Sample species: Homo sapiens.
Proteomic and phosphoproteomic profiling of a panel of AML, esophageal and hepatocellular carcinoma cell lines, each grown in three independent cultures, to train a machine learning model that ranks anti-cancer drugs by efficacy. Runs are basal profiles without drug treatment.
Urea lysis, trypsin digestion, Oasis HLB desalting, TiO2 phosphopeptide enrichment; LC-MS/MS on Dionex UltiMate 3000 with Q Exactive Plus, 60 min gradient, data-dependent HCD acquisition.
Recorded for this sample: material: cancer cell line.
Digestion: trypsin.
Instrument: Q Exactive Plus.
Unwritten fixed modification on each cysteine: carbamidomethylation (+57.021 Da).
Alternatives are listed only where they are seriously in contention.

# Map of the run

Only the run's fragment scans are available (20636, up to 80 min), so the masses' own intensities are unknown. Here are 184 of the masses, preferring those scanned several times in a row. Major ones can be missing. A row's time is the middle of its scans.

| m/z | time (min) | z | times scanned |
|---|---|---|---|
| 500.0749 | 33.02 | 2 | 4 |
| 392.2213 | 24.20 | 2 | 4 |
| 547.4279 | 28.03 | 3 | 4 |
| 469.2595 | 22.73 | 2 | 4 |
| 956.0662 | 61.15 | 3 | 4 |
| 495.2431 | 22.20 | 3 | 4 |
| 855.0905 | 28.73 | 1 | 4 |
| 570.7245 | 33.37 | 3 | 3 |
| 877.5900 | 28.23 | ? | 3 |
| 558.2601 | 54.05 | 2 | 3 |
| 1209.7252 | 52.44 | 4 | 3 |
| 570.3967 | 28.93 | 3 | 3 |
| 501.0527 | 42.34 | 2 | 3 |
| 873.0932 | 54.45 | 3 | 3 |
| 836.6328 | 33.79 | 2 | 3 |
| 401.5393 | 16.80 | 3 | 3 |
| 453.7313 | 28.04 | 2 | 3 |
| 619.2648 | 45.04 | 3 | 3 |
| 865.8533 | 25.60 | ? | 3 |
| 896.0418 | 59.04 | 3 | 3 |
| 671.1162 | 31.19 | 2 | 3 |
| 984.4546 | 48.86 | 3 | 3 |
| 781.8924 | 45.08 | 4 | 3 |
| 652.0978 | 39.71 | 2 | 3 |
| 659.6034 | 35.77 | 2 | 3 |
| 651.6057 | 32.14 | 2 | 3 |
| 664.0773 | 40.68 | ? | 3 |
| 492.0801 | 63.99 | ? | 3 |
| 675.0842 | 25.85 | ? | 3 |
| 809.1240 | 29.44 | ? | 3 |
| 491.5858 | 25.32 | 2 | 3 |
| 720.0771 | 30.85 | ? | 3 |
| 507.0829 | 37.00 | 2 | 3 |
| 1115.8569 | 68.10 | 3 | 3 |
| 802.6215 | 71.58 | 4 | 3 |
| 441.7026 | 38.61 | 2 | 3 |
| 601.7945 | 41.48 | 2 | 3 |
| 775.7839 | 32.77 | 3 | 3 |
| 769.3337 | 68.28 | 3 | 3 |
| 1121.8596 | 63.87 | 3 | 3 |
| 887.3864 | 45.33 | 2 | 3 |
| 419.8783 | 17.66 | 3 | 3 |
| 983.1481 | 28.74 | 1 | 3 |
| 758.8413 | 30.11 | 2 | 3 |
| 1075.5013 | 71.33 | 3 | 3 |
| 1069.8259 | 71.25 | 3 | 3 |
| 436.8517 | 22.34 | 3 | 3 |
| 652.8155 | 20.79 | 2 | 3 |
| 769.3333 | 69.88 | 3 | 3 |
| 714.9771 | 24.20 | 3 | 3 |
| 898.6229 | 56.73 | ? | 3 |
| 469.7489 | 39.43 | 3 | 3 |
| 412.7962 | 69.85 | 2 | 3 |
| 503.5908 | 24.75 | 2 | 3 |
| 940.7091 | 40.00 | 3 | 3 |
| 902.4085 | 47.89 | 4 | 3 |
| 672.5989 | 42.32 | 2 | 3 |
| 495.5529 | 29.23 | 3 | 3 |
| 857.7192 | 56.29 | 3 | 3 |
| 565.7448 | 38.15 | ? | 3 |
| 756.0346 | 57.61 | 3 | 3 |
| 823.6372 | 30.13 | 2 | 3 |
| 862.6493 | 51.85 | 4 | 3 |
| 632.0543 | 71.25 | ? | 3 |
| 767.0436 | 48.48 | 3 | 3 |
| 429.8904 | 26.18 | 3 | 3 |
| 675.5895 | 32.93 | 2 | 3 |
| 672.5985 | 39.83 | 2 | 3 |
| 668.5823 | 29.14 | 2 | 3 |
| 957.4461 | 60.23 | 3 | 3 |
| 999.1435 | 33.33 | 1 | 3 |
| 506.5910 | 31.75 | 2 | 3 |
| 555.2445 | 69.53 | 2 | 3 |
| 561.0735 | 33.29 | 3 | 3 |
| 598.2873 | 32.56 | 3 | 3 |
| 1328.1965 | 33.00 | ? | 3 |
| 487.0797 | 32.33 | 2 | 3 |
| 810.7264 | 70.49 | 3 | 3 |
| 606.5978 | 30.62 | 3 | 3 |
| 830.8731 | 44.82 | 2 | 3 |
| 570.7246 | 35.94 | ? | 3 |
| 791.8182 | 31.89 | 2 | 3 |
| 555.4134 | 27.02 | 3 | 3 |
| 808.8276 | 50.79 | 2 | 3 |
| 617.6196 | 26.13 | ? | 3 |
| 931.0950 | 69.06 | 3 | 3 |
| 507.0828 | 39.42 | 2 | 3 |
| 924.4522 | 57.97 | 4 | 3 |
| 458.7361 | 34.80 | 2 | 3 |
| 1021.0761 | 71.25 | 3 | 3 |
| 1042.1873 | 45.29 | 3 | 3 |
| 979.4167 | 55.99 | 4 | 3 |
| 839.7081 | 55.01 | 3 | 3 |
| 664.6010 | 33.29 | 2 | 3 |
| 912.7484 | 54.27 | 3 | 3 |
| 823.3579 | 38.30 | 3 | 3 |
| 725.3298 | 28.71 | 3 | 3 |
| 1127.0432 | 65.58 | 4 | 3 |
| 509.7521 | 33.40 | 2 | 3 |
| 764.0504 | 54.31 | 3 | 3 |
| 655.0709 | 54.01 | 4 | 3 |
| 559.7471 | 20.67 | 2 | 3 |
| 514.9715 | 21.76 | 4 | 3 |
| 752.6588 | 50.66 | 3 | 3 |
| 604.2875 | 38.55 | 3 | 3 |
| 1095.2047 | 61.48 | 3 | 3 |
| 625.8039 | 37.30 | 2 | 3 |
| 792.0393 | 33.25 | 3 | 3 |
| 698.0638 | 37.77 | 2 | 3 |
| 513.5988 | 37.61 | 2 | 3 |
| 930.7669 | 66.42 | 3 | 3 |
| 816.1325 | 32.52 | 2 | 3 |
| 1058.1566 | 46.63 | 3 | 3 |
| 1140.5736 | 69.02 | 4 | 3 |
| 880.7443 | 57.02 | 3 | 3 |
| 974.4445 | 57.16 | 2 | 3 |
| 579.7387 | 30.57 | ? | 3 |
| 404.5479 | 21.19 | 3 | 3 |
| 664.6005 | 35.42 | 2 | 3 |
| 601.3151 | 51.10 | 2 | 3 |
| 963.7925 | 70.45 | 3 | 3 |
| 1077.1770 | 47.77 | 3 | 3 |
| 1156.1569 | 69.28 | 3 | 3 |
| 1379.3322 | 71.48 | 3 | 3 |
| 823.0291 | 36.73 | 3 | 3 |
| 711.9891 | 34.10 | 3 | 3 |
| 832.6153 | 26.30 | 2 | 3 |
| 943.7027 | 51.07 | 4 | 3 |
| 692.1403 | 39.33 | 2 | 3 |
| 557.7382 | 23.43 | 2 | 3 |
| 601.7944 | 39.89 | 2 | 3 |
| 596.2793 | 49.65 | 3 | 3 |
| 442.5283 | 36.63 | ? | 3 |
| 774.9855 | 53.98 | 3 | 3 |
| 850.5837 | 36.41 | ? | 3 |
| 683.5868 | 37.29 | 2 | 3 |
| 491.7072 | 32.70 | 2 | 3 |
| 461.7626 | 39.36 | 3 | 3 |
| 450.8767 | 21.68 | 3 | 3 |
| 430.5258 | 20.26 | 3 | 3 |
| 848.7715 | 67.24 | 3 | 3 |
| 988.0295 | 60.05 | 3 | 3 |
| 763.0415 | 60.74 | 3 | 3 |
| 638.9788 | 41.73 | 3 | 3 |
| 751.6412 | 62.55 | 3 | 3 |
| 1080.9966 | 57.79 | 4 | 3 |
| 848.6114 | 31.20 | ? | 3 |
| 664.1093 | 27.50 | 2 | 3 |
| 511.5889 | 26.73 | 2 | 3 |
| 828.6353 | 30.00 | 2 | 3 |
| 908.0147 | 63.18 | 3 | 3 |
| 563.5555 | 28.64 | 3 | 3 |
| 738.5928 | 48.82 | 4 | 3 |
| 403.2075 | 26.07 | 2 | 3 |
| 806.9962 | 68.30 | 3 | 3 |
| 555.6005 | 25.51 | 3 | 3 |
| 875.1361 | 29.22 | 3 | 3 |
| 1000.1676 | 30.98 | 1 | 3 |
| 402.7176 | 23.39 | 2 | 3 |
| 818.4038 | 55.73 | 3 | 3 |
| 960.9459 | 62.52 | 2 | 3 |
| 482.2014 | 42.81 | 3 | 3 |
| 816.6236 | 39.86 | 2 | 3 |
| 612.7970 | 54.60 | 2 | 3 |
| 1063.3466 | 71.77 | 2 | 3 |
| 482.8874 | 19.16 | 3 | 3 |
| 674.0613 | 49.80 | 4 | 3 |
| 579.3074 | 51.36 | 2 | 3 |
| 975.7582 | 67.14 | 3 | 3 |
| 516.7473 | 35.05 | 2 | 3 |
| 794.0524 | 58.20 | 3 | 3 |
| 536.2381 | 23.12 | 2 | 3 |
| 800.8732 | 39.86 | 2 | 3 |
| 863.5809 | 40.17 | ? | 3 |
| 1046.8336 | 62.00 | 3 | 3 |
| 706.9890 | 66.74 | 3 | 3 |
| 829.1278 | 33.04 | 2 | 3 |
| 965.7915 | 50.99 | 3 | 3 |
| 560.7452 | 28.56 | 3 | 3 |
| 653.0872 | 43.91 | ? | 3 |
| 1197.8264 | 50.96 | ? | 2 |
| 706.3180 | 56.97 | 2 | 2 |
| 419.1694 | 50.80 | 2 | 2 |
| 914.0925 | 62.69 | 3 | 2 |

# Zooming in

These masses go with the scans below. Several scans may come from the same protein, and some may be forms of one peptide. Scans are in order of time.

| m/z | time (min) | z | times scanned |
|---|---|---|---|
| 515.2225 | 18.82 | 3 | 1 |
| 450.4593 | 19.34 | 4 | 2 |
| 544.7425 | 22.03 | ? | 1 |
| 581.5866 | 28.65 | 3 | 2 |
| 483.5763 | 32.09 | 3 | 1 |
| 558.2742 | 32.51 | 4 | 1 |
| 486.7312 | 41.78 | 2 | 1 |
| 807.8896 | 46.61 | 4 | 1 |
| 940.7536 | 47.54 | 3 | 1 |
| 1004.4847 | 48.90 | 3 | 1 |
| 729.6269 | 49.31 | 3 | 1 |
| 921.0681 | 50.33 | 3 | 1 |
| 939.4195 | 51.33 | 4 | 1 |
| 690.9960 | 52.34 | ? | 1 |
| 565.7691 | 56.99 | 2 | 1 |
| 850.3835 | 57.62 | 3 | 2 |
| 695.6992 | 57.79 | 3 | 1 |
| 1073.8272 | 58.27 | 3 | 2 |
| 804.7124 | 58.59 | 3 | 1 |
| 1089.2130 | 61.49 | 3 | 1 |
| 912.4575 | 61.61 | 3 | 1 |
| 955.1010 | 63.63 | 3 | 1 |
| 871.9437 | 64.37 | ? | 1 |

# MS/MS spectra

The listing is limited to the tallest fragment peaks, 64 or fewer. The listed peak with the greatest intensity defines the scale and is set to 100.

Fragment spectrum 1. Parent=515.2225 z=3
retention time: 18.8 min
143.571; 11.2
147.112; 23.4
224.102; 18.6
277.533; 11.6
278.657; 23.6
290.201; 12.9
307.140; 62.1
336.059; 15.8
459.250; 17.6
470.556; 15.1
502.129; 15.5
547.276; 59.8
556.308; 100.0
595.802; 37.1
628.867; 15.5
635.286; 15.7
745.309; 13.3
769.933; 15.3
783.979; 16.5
Fragment assignments: 147.11 = y1 | 459.25 = y4 | 556.31 = y5 | 278.66 = y5 2+ | 547.28 = y10 2+ | 595.80 = y11 2+ | 336.06 = b3-H2O | 635.29 = int(PGSQQH)
Proposed peptides:
* EGS(+79.97)PGSQQHPPSQK: strong, 90%
From: Protein Shroom2 (SHROOM2, Q13796)

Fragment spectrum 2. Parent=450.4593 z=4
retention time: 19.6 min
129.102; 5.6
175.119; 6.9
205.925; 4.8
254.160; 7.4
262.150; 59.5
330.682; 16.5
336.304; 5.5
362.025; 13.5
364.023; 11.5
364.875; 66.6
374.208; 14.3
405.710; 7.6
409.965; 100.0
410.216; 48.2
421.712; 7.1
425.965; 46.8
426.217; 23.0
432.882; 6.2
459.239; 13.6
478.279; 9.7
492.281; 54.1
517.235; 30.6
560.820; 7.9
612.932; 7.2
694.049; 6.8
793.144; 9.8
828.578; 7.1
Fragment assignments: no assignments
Proposed peptides: unassigned

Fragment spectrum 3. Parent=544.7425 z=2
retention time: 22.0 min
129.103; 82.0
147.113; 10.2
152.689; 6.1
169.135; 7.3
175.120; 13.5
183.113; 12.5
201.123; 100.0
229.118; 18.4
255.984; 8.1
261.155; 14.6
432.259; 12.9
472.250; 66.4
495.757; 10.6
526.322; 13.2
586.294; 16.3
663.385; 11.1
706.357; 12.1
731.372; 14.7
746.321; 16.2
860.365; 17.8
Fragment assignments: 147.11 = y1 | 261.16 = y2 | 472.25 = y4 | 586.29 = y5 | 746.32 = y6 | 860.37 = y7 | 229.12 = b2 | 129.10 = y1-H2O | 201.12 = a2
Proposed peptides:
* DLNCNPNNK: very strong, 99%
From: TBC1 domain family member 4 (TBC1D4, O60343)

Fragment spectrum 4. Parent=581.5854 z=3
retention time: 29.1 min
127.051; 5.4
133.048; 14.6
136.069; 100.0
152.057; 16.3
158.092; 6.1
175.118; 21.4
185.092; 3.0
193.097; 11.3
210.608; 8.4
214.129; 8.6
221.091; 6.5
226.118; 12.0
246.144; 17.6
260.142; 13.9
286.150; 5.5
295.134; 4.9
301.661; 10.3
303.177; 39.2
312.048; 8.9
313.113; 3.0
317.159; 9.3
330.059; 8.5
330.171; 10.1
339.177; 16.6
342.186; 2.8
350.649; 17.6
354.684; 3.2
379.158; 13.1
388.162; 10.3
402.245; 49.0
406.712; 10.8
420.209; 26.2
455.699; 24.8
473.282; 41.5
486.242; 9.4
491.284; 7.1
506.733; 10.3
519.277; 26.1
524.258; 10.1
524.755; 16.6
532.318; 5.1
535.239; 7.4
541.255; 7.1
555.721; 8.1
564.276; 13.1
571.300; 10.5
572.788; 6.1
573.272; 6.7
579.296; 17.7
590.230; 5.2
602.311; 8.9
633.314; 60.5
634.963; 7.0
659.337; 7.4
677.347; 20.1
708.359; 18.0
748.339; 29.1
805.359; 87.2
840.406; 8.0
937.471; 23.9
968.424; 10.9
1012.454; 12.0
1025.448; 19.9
Fragment assignments: 175.12 = y1 | 303.18 = y3 | 402.25 = y4 | 473.28 = y5 | 633.31 = y6 | 317.16 = y6 2+ | 748.34 = y7 | 805.36 = y8 | 968.42 = y9 | 1025.45 = y10 | 214.13 = b2 | 388.16 = b7 2+ | 555.72 = b10 2+ | 158.09 = y1-NH3 | 286.15 = y3-NH3 | 420.21 = b4-H3PO4 | 210.61 = b4-H3PO4 2+ | 519.28 = b5-H3PO4 | 260.14 = b5-H3PO4 2+ | 350.65 = b6-H2O 2+ | 677.35 = b7-H3PO4 | 339.18 = b7-H3PO4 2+ | 379.16 = b7-H2O 2+ | 840.41 = b8-H3PO4 | 1012.45 = b10-H3PO4 | 506.73 = b10-H3PO4 2+ | 193.10 = int(GY-CO) | 221.09 = int(GY)
Proposed peptides:
* GRHS(+79.97)VTGYGDCAVGAR: very strong, 99%
From: LIM domain-containing protein ajuba (AJUBA, Q96IF1)

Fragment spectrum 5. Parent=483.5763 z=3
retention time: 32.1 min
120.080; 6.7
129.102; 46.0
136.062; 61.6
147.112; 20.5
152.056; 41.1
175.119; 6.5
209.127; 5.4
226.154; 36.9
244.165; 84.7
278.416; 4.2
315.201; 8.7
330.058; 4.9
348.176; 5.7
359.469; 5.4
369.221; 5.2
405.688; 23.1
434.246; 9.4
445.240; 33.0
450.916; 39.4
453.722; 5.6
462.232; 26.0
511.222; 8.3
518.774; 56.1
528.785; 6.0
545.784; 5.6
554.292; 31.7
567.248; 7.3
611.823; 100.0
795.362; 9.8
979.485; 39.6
Fragment assignments: 147.11 = y1 | 244.17 = y2 | 315.20 = y3 | 528.79 = y9 2+ | 226.15 = b2 | 511.22 = b8 2+ | 129.10 = y1-H2O | 611.82 = y11-H3PO4 2+ | 209.13 = b2-NH3 | 348.18 = b6-H3PO4 2+ | 405.69 = b7-H3PO4 2+ | 462.23 = b8-H3PO4 2+ | 518.77 = b9-H3PO4 2+ | 554.29 = b10-H3PO4 2+ | 450.92 = precursor-H3PO4 3+
Proposed peptides:
* KPS(+79.97)REDDLLAPK: very strong, 99%
From: Carbohydrate-responsive element-binding protein (MLXIPL, Q9NP71)

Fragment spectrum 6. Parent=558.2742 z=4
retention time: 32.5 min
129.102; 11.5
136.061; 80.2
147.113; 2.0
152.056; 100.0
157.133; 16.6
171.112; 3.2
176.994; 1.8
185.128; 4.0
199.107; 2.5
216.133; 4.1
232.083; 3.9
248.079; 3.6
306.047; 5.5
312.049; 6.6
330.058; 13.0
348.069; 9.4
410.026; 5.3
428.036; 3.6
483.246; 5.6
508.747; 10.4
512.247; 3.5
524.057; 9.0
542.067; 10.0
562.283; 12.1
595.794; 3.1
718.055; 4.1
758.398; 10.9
Fragment assignments: 147.11 = y1 | 562.28 = y6 | 758.40 = y8 | 512.25 = y20 4+ | 185.13 = b2 | 129.10 = y1-H2O | 216.13 = y2-H2O | 157.13 = a2
Proposed peptides:
* ALPTSKPEGSLHSS(+79.97)PVGPSSSK: very weak, 35%
* ALPTSKPEGSLHS(+79.97)SPVGPSSSK: very weak, 10%
* ALPTSKPEGS(+79.97)LHSSPVGPSSSK: very weak, 5%
* ALPTS(+79.97)KPEGSLHSSPVGPSSSK: very weak, 5%
Positional isomers that this scan does not fully resolve.
From: Zinc finger CCCH domain-containing protein 4 (ZC3H4, Q9UPT8), if the peptide is right

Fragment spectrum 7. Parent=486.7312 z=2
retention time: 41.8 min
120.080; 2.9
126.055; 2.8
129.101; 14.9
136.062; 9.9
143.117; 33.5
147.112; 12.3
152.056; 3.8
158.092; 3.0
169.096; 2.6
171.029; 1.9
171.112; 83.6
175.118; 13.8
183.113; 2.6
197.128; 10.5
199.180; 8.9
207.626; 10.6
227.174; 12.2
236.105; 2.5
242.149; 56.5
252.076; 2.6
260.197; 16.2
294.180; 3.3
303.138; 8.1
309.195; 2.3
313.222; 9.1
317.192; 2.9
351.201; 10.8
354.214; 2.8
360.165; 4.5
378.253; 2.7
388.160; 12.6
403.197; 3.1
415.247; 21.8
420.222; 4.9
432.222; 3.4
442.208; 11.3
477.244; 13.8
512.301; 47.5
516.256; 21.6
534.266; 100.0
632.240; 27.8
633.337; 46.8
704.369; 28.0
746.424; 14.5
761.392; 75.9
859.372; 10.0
Fragment assignments: 147.11 = y1 | 294.18 = y2 | 351.20 = y3 | 632.24 = y6 | 859.37 = y9 | 171.11 = b2 | 242.15 = b3 | 129.10 = y1-H2O | 420.22 = y4-H3PO4 | 477.24 = y5-H3PO4 | 534.27 = y6-H3PO4 | 633.34 = y7-H3PO4 | 704.37 = y8-H3PO4 | 761.39 = y9-H3PO4 | 143.12 = a2 | 120.08 = F immonium
Proposed peptides:
* LGAVGGS(+79.97)GFK: very strong, 99%
From: Elongator complex protein 1 (ELP1, O95163)

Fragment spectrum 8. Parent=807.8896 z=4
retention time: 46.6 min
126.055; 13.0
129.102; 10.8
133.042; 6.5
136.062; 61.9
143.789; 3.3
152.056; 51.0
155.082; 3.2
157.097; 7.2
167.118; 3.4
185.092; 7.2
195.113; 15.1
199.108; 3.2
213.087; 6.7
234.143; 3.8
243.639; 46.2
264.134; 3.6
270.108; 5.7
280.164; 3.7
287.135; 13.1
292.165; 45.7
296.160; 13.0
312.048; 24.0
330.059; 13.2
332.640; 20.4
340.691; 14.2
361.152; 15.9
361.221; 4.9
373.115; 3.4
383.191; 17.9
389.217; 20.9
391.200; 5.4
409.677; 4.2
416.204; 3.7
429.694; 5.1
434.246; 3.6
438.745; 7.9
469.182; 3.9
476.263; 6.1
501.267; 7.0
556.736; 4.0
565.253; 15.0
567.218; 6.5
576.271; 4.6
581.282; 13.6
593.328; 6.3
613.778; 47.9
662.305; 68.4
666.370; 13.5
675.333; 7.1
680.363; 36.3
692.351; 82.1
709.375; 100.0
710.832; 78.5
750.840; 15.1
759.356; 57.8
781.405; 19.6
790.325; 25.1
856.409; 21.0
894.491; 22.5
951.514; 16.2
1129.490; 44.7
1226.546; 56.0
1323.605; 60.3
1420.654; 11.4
Fragment assignments: 234.14 = y2 | 576.27 = y5 | 1129.49 = y10 | 565.25 = y10 2+ | 1226.55 = y11 | 613.78 = y11 2+ | 662.31 = y12 2+ | 710.83 = y13 2+ | 759.36 = y14 2+ | 856.41 = y16 2+ | 185.09 = b2 | 383.19 = b4 | 581.28 = b6 | 680.36 = b7 | 781.41 = b8 | 894.49 = b9 | 951.51 = b10 | 1323.61 = b13 | 1420.65 = b14 | 129.10 = y1-H2O | 556.74 = y10-NH3 2+ | 750.84 = y14-NH3 2+ | 264.13 = b3-H2O | 157.10 = a2 | 155.08 = int(GP) | 167.12 = int(PP-CO) | 195.11 = int(PP) | 199.11 = int(PT) | 213.09 = int(PD) | 270.11 = int(GPD) | 292.17 = int(PPP) | 296.16 = int(PPT) | 373.12 = int(PDC) | 389.22 = int(PPPP) | 567.22 = int(PDCPP) | 593.33 = int(PPTPTV) | 133.04 = C(cam) immonium
Proposed peptides:
* SPPTPTVTLGPDCPPPPPPPPPNNNNNNNSK: very strong, 99%
From: Isoform 4 of Retrotransposon-derived protein PEG10 (PEG10, Q86TG7-4)

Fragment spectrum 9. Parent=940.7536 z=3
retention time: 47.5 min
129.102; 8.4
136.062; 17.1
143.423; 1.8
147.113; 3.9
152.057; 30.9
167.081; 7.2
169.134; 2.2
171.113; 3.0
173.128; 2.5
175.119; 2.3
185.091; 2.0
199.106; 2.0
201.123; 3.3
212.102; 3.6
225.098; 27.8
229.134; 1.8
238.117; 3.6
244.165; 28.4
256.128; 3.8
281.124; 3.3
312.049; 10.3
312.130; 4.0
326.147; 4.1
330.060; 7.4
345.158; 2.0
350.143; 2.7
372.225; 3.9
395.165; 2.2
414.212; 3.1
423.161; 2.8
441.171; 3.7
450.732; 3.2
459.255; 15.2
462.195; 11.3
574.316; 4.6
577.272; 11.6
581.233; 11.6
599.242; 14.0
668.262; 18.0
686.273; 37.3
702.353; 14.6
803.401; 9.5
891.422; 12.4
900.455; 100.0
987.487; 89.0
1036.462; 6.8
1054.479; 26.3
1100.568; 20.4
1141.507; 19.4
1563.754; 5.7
Fragment assignments: 147.11 = y1 | 244.17 = y2 | 372.23 = y3 | 459.26 = y4 | 702.35 = y6 | 803.40 = y7 | 900.46 = y8 | 450.73 = y8 2+ | 987.49 = y9 | 1100.57 = y10 | 225.10 = b2 | 312.13 = b3 | 441.17 = b4 | 599.24 = b6 | 686.27 = b7 | 1054.48 = b11 | 1141.51 = b12 | 129.10 = y1-H2O | 423.16 = b4-H2O | 581.23 = b6-H2O | 668.26 = b7-H2O | 462.20 = b10-H2O 2+ | 1036.46 = b11-H2O | 167.08 = int(SP-H2O) | 171.11 = int(PT-CO) | 173.13 = int(LS-CO) | 185.09 = int(SP) | 199.11 = int(PT) | 201.12 = int(LS) | 212.10 = int(PN) | 238.12 = int(ASP-H2O) | 256.13 = int(ASP) | 326.15 = int(PNN)
Proposed peptides:
* SHSESASPSALSSS(+79.97)PNNLSPTGWSQPK: strong, 85%
* SHSESASPSALSS(+79.97)SPNNLSPTGWSQPK: very weak, 10%
Positional isomers that this scan does not fully resolve.
From: RAF proto-oncogene serine/threonine-protein kinase (RAF1, P04049)

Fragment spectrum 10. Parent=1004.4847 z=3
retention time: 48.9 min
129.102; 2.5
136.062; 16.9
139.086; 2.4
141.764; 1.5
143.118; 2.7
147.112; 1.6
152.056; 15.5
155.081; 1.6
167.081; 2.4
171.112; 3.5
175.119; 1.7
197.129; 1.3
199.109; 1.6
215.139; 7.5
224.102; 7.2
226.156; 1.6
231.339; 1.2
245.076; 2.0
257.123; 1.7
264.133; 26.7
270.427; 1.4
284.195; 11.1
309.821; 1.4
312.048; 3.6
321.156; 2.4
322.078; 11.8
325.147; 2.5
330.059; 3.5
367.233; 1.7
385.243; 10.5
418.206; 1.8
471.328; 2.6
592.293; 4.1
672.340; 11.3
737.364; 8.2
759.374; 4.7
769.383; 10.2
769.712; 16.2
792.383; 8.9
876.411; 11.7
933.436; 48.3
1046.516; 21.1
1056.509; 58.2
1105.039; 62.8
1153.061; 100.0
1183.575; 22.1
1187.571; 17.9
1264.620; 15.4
Fragment assignments: 175.12 = y1 | 672.34 = y6 | 759.37 = y7 | 933.44 = y9 | 1046.52 = y10 | 1183.58 = y11 | 592.29 = y11 2+ | 1056.51 = y19 2+ | 1105.04 = y20 2+ | 171.11 = b2 | 284.20 = b3 | 385.24 = b4 | 367.23 = b4-H2O | 143.12 = a2 | 155.08 = int(PG) | 197.13 = int(IT-H2O) | 199.11 = int(TP) | 215.14 = int(IT) | 257.12 = int(QQ) | 322.08 = int(PGS(+79.97))
Proposed peptides:
* GLITPGS(+79.97)PPPAQQNQYVHISSSPQNTGR: strong, 85%
From: Ataxin-1 (ATXN1, P54253)

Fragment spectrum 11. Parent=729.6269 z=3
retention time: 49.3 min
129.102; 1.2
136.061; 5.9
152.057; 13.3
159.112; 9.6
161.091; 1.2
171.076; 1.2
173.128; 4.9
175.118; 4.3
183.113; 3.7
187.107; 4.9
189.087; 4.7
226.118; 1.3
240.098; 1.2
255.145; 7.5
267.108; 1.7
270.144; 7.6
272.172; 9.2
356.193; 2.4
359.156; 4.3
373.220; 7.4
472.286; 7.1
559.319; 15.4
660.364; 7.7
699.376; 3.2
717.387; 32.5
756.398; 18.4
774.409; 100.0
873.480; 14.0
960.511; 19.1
Fragment assignments: 175.12 = y1 | 272.17 = y2 | 373.22 = y3 | 472.29 = y4 | 559.32 = y5 | 660.36 = y6 | 717.39 = y7 | 774.41 = y8 | 873.48 = y9 | 960.51 = y10 | 189.09 = b2 | 255.15 = y2-NH3 | 356.19 = y3-NH3 | 699.38 = y7-H2O | 756.40 = y8-H2O | 171.08 = b2-H2O | 359.16 = b4-H3PO4 | 161.09 = a2 | 159.11 = int(SV-CO) | 187.11 = int(SV)
Proposed peptides:
* TSS(+79.97)TCS(+79.97)NESLSVGGTSVTPR: very weak, 25%
* TSS(+79.97)TCSNES(+79.97)LSVGGTSVTPR: very weak, 20%
* TSST(+79.97)CS(+79.97)NESLSVGGTSVTPR: very weak, 10%
* TSSTCS(+79.97)NES(+79.97)LSVGGTSVTPR: very weak, 10%
Positional isomers that this scan does not fully resolve.
From: TBC1 domain family member 4 (TBC1D4, O60343), if the peptide is right

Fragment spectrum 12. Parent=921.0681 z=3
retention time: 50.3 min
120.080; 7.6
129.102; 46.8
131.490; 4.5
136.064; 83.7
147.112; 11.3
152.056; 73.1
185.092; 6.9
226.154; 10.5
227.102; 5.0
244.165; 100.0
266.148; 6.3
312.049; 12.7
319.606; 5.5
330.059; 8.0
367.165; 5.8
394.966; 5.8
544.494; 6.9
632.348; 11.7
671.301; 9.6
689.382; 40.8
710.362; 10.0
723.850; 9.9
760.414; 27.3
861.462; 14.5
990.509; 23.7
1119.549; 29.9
Fragment assignments: 147.11 = y1 | 244.17 = y2 | 689.38 = y7 | 760.41 = y8 | 861.46 = y9 | 990.51 = y10 | 1119.55 = y11 | 129.10 = y1-H2O | 226.15 = y2-H2O | 120.08 = F immonium
Proposed peptides:
* KSFSKEELMS(+79.97)S(+79.97)DLEETAGSTSIPK: very weak, 20%
* KSFS(+79.97)KEELMSS(+79.97)DLEETAGSTSIPK: very weak, 15%
* KSFS(+79.97)KEELMS(+79.97)SDLEETAGSTSIPK: very weak, 15%
* KS(+79.97)FSKEELMSS(+79.97)DLEETAGSTSIPK: very weak, 15%
Positional isomers that this scan does not fully resolve.
From: Nucleolar protein 56 (NOP56, O00567), if the peptide is right

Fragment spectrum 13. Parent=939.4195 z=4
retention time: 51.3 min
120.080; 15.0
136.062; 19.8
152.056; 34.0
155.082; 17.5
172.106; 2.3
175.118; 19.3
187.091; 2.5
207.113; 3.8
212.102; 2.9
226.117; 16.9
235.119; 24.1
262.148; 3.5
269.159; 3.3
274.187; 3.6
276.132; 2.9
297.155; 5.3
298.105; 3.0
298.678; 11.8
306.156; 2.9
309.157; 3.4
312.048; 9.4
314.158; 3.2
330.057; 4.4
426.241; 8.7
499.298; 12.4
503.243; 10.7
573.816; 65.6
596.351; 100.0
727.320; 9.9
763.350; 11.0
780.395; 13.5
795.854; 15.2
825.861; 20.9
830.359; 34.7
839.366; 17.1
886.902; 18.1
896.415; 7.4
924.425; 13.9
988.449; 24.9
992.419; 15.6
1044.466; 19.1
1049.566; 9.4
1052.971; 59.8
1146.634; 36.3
Fragment assignments: 175.12 = y1 | 274.19 = y2 | 499.30 = y4 | 596.35 = y5 | 298.68 = y5 2+ | 763.35 = y6 | 992.42 = y8 | 825.86 = y15 2+ | 235.12 = b2 | 795.85 = b14 2+ | 839.37 = b15 2+ | 924.43 = b17 2+ | 988.45 = b18 2+ | 1052.97 = b19 2+ | 780.40 = y7-H3PO4 | 314.16 = b3-H2O | 830.36 = b15-H2O 2+ | 886.90 = b16-H2O 2+ | 1044.47 = b19-NH3 2+ | 155.08 = int(PG) | 226.12 = int(PQ) | 276.13 = int(FQ) | 297.16 = int(PGAA) | 120.08 = F immonium
Proposed peptides:
* HPPLYSDHSPLCADSLGQEPGAASFQNDS(+79.97)PPQVR: strong, 90%
From: Protein Shroom2 (SHROOM2, Q13796)

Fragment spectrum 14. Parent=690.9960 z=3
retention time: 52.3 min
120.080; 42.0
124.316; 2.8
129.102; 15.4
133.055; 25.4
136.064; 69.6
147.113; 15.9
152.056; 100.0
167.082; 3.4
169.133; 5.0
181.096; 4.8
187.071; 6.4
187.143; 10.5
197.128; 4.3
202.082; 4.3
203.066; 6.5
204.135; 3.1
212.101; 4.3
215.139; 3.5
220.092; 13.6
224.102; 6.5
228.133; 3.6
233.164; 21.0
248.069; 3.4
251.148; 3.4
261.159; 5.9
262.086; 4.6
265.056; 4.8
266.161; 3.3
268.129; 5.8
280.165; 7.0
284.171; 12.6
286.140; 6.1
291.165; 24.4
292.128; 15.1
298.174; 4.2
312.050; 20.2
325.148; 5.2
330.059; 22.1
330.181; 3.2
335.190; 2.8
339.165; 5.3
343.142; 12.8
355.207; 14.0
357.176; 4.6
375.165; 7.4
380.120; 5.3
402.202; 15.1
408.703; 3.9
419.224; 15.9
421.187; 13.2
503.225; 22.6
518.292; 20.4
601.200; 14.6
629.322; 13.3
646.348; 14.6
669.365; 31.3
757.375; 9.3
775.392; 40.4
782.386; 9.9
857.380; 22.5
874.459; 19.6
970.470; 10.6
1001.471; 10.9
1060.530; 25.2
Fragment assignments: 147.11 = y1 | 204.14 = y2 | 291.17 = y3 | 419.22 = y4 | 518.29 = y5 | 646.35 = y6 | 775.39 = y7 | 874.46 = y8 | 1060.53 = y10 | 292.13 = b2 | 601.20 = b4 | 129.10 = y1-H2O | 402.20 = y4-NH3 | 629.32 = y6-NH3 | 757.38 = y7-H2O | 375.17 = b3-H3PO4 | 503.23 = b4-H3PO4 | 268.13 = int(GEV-H2O) | 280.17 = int(PVT-H2O) | 286.14 = int(GEV) | 298.17 = int(PVT) | 339.17 = int(VEQ-H2O) | 357.18 = int(VEQ)
Proposed peptides:
* YQT(+79.97)QPVTLGEVEQVQSGK: strong, 90%
* YQTQPVT(+79.97)LGEVEQVQSGK: very weak, 10%
Positional isomers that this scan does not fully resolve.
From: Isoform 2 of Supervillin (SVIL, O95425-2) (or a close relative)

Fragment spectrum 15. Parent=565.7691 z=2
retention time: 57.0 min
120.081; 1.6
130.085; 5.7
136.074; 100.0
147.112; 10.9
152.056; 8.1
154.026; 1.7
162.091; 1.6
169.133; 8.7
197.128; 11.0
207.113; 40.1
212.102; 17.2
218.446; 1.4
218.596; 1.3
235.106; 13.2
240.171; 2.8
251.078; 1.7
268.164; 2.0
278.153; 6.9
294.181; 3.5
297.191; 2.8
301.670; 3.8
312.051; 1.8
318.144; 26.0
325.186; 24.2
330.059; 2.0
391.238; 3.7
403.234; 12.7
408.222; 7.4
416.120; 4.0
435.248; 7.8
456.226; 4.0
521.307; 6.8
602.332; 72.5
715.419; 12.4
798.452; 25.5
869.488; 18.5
Fragment assignments: 147.11 = y1 | 278.15 = y2 | 391.24 = y3 | 602.33 = y5 | 301.67 = y5 2+ | 715.42 = y6 | 235.11 = b2 | 416.12 = b3 | 130.09 = y1-NH3 | 798.45 = y7-H3PO4 | 869.49 = y8-H3PO4 | 435.25 = y8-H3PO4 2+ | 318.14 = b3-H3PO4 | 207.11 = a2 | 212.10 = int(PN) | 325.19 = int(LPN) | 456.23 = int(PNIM) | 136.07 = Y immonium
Proposed peptides:
* YAT(+79.97)LPNIMK: very strong, 99%
From: Electron transfer flavoprotein subunit beta (ETFB, P38117)

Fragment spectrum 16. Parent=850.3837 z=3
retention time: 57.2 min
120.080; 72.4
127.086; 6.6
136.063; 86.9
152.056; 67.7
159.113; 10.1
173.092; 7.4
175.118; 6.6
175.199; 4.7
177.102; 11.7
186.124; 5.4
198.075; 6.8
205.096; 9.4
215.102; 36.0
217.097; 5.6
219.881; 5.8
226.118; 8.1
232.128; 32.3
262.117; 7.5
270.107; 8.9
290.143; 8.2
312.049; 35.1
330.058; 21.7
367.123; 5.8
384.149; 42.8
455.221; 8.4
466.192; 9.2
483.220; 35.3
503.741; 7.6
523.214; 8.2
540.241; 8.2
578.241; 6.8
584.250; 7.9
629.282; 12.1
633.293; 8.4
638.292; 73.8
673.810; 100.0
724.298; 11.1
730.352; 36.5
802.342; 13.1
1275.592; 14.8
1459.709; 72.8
Fragment assignments: no assignments
Proposed peptides: unknown

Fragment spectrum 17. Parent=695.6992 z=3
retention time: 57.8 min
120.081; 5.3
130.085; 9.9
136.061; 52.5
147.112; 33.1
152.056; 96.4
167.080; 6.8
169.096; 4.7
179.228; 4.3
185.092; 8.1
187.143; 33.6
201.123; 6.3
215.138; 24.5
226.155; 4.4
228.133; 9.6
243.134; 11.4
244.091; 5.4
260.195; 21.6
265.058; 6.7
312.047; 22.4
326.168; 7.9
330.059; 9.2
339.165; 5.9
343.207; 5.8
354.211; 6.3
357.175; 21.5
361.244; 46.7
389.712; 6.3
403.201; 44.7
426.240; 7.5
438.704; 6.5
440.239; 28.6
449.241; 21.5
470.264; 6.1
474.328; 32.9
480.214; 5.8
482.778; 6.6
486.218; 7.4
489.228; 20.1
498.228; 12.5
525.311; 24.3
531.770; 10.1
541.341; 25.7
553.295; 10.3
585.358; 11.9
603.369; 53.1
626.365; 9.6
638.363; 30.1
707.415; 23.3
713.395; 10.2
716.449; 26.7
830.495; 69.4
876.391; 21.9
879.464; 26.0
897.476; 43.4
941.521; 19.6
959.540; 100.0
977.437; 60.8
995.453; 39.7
Fragment assignments: 147.11 = y1 | 260.20 = y2 | 361.24 = y3 | 474.33 = y4 | 603.37 = y5 | 716.45 = y6 | 830.50 = y7 | 959.54 = y8 | 343.21 = b3 | 130.09 = y1-NH3 | 585.36 = y5-H2O | 941.52 = y8-H2O | 169.10 = b2-H2O | 525.31 = b5-H3PO4 | 626.37 = b6-H3PO4 | 713.40 = b7-H3PO4 | 995.45 = b9-H2O | 498.23 = b9-H2O 2+ | 187.14 = int(TI-CO) | 215.14 = int(TI) | 228.13 = int(NI) | 243.13 = int(IE) | 244.09 = int(EN) | 339.17 = int(IEN-H2O) | 357.18 = int(IEN) | 486.22 = int(ENIE)
Proposed peptides:
* VSRLS(+79.97)TSTTIENIEITIK: weak, 45%
* VSRLSTS(+79.97)TTIENIEITIK: very weak, 20%
* VS(+79.97)RLSTSTTIENIEITIK: very weak, 10%
* VSRLST(+79.97)STTIENIEITIK: very weak, 10%
Positional isomers that this scan does not fully resolve.
From: Gamma-adducin (ADD3, Q9UEY8)

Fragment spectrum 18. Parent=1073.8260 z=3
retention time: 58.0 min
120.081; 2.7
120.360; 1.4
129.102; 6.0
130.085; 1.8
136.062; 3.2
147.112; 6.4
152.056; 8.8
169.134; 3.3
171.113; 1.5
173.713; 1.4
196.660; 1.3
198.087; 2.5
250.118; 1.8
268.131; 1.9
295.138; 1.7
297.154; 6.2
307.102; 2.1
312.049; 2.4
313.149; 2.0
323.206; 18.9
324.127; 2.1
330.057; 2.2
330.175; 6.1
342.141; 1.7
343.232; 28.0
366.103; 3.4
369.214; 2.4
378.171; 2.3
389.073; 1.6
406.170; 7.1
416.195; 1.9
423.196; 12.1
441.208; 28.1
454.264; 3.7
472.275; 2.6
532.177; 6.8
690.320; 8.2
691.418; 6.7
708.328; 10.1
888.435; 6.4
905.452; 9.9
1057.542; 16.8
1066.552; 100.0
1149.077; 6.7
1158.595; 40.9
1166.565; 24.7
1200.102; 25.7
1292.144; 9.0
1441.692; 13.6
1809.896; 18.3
Fragment assignments: 147.11 = y1 | 343.23 = y3 | 472.28 = y4 | 1166.57 = y11 | 1441.69 = y13 | 1809.90 = y17 | 905.45 = y17 2+ | 1066.55 = y20 2+ | 1158.60 = y22 2+ | 129.10 = y1-H2O | 130.09 = y1-NH3 | 454.26 = y4-H2O | 1057.54 = y20-H2O 2+ | 1200.10 = y23-H3PO4 2+ | 1292.14 = y25-H3PO4 2+ | 313.15 = b4-H3PO4 | 441.21 = b5-H3PO4 | 171.11 = int(GI) | 323.21 = int(PPK) | 366.10 = int(PST(+79.97)) | 369.21 = int(PTGI) | 120.08 = F immonium
Proposed peptides:
* GSVS(+79.97)QPST(+79.97)PSPPKPTGIFQTSANSSFEPVK: very weak, 35%
* GS(+79.97)VSQPST(+79.97)PSPPKPTGIFQTSANSSFEPVK: very weak, 30%
* GSVS(+79.97)QPS(+79.97)TPSPPKPTGIFQTSANSSFEPVK: very weak, 10%
* GS(+79.97)VSQPS(+79.97)TPSPPKPTGIFQTSANSSFEPVK: very weak, 10%
Positional isomers that this scan does not fully resolve.
From: Protein transport protein Sec16A (SEC16A, O15027)

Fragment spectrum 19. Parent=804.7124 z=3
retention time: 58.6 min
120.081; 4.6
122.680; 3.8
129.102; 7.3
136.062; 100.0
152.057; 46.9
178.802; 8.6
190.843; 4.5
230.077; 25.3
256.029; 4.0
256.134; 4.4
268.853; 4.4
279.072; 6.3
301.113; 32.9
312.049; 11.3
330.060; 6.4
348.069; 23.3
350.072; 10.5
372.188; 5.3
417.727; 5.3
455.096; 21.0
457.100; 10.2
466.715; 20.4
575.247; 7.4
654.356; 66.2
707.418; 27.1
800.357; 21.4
Fragment assignments: 654.36 = y6 | 466.72 = y8 2+ | 230.08 = b2 | 301.11 = b3 | 417.73 = y8-H3PO4 2+ | 575.25 = int(PSFQD) | 120.08 = F immonium
Proposed peptides:
* DNAVPGAPSFQDPAIPT(+79.97)PPPSTR: weak, 60%
From: Homeobox and leucine zipper protein Homez (HOMEZ, Q8IX15), if the peptide is right

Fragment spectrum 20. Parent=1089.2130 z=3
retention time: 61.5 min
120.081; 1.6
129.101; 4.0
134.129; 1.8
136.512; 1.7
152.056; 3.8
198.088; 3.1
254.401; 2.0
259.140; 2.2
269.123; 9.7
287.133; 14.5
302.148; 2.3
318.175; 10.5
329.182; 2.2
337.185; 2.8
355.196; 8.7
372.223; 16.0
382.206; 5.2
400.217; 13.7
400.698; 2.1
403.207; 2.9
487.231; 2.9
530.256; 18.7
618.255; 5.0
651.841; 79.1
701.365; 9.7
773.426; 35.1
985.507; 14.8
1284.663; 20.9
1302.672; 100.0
Fragment assignments: 318.18 = y3 | 530.26 = y5 | 1302.67 = y13 | 651.84 = y13 2+ | 287.13 = b4 | 400.22 = b5 | 701.37 = b8 | 129.10 = y1-H2O | 1284.66 = y13-H2O | 198.09 = b3-H2O | 269.12 = b4-H2O | 382.21 = b5-H2O | 259.14 = a4 | 372.22 = a5 | 302.15 = int(PGF) | 329.18 = int(GSAL) | 403.21 = int(PPAH) | 487.23 = int(PGFAN) | 120.08 = F immonium
Proposed peptides:
* AGSALPGFANS(+79.97)PAGSTSVVLVPPAHGTLVPDGNK: very weak, 35%
* AGSALPGFANSPAGSTS(+79.97)VVLVPPAHGTLVPDGNK: very weak, 10%
* AGSALPGFANSPAGS(+79.97)TSVVLVPPAHGTLVPDGNK: very weak, 10%
Positional isomers that this scan does not fully resolve.
From: Protein transport protein Sec16A (SEC16A, O15027), if the peptide is right

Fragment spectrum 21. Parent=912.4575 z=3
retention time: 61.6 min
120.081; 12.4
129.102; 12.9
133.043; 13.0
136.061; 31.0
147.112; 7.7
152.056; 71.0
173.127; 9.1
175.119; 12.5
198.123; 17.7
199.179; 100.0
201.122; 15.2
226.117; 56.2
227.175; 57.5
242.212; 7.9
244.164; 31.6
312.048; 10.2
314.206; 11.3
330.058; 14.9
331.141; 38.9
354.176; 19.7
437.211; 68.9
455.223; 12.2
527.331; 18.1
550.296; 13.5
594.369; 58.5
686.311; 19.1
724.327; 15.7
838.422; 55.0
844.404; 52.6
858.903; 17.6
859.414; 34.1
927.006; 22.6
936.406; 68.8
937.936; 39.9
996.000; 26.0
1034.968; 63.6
Fragment assignments: no assignments
Proposed peptides: unassigned

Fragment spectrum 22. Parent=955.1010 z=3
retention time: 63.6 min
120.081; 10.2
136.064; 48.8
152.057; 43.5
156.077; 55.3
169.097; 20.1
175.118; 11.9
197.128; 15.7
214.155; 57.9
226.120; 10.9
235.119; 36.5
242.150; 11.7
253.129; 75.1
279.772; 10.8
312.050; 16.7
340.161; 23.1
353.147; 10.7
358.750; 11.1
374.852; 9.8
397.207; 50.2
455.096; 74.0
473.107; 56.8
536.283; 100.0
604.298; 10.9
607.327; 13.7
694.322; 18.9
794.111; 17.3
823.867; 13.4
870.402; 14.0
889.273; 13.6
Fragment assignments: no assignments
Proposed peptides: no confident match

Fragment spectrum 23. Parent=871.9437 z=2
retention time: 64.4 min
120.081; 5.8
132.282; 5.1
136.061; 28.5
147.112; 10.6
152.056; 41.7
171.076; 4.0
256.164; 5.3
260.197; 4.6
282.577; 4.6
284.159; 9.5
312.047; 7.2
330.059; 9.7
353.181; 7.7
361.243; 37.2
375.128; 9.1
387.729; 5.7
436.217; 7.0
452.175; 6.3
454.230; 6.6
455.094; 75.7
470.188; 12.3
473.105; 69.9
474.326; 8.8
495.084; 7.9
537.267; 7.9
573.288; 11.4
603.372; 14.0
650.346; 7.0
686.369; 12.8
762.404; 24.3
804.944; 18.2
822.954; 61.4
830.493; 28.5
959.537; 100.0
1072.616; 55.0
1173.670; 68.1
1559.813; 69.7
Fragment assignments: 147.11 = y1 | 260.20 = y2 | 361.24 = y3 | 474.33 = y4 | 603.37 = y5 | 830.49 = y7 | 959.54 = y8 | 1072.62 = y9 | 1173.67 = y10 | 284.16 = b3-H3PO4 | 573.29 = b6-H3PO4 | 686.37 = b7-H3PO4 | 822.95 = precursor-H3PO4 2+
Proposed peptides:
* LS(+79.97)TSTTIENIEITIK: weak, 45%
* LSTS(+79.97)TTIENIEITIK: very weak, 25%
* LST(+79.97)STTIENIEITIK: very weak, 25%
Positional isomers that this scan does not fully resolve.
From: Gamma-adducin (ADD3, Q9UEY8)

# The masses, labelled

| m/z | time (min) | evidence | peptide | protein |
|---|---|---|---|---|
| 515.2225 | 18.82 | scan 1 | EGS(+79.97)PGSQQHPPSQK | SHROOM2 |
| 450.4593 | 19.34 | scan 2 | unassigned | - |
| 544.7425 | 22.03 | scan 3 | DLNCNPNNK | TBC1D4 |
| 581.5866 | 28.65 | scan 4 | GRHS(+79.97)VTGYGDCAVGAR | AJUBA |
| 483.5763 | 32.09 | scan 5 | KPS(+79.97)REDDLLAPK | MLXIPL |
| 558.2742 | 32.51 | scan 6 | ALPTSKPEGSLHSS(+79.97)PVGPSSSK (only a guess) | ZC3H4, if the peptide is right |
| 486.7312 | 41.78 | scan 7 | LGAVGGS(+79.97)GFK | ELP1 |
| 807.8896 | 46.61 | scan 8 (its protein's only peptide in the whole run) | SPPTPTVTLGPDCPPPPPPPPPNNNNNNNSK | PEG10 (rests on one peptide) |
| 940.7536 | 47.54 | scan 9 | SHSESASPSALSSS(+79.97)PNNLSPTGWSQPK (site uncertain) | RAF1 |
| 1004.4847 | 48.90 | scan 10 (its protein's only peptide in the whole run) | GLITPGS(+79.97)PPPAQQNQYVHISSSPQNTGR | ATXN1 (rests on one peptide) |
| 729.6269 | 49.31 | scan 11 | TSS(+79.97)TCS(+79.97)NESLSVGGTSVTPR (only a guess) | TBC1D4, if the peptide is right |
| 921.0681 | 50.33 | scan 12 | KSFSKEELMS(+79.97)S(+79.97)DLEETAGSTSIPK (only a guess) | NOP56, if the peptide is right |
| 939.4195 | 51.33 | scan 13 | HPPLYSDHSPLCADSLGQEPGAASFQNDS(+79.97)PPQVR | SHROOM2 |
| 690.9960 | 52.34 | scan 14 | YQT(+79.97)QPVTLGEVEQVQSGK (site uncertain) | SVIL (or a close relative) |
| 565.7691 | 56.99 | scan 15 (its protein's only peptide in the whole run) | YAT(+79.97)LPNIMK | ETFB (rests on one peptide) |
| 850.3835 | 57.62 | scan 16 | unassigned | - |
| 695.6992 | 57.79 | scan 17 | VSRLS(+79.97)TSTTIENIEITIK (site uncertain) | ADD3 |
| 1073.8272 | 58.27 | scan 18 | GSVS(+79.97)QPST(+79.97)PSPPKPTGIFQTSANSSFEPVK (site uncertain) | SEC16A |
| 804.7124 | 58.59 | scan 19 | DNAVPGAPSFQDPAIPT(+79.97)PPPSTR (uncertain) | HOMEZ, if the peptide is right |
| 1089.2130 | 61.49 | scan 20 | AGSALPGFANS(+79.97)PAGSTSVVLVPPAHGTLVPDGNK (only a guess) | SEC16A, if the peptide is right |
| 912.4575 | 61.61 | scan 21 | unassigned | - |
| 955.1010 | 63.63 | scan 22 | unassigned | - |
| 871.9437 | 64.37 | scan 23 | LS(+79.97)TSTTIENIEITIK (site uncertain) | ADD3 |

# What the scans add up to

- Scans 1 and 13: 2 peptides of Protein Shroom2 (SHROOM2, Q13796). These scans cover residues 428-461 and 972-985 of its 1616 residues.
- Scans 17 and 23: 2 peptides of Gamma-adducin (ADD3, Q9UEY8). These scans cover residues 646-663 of its 706 residues.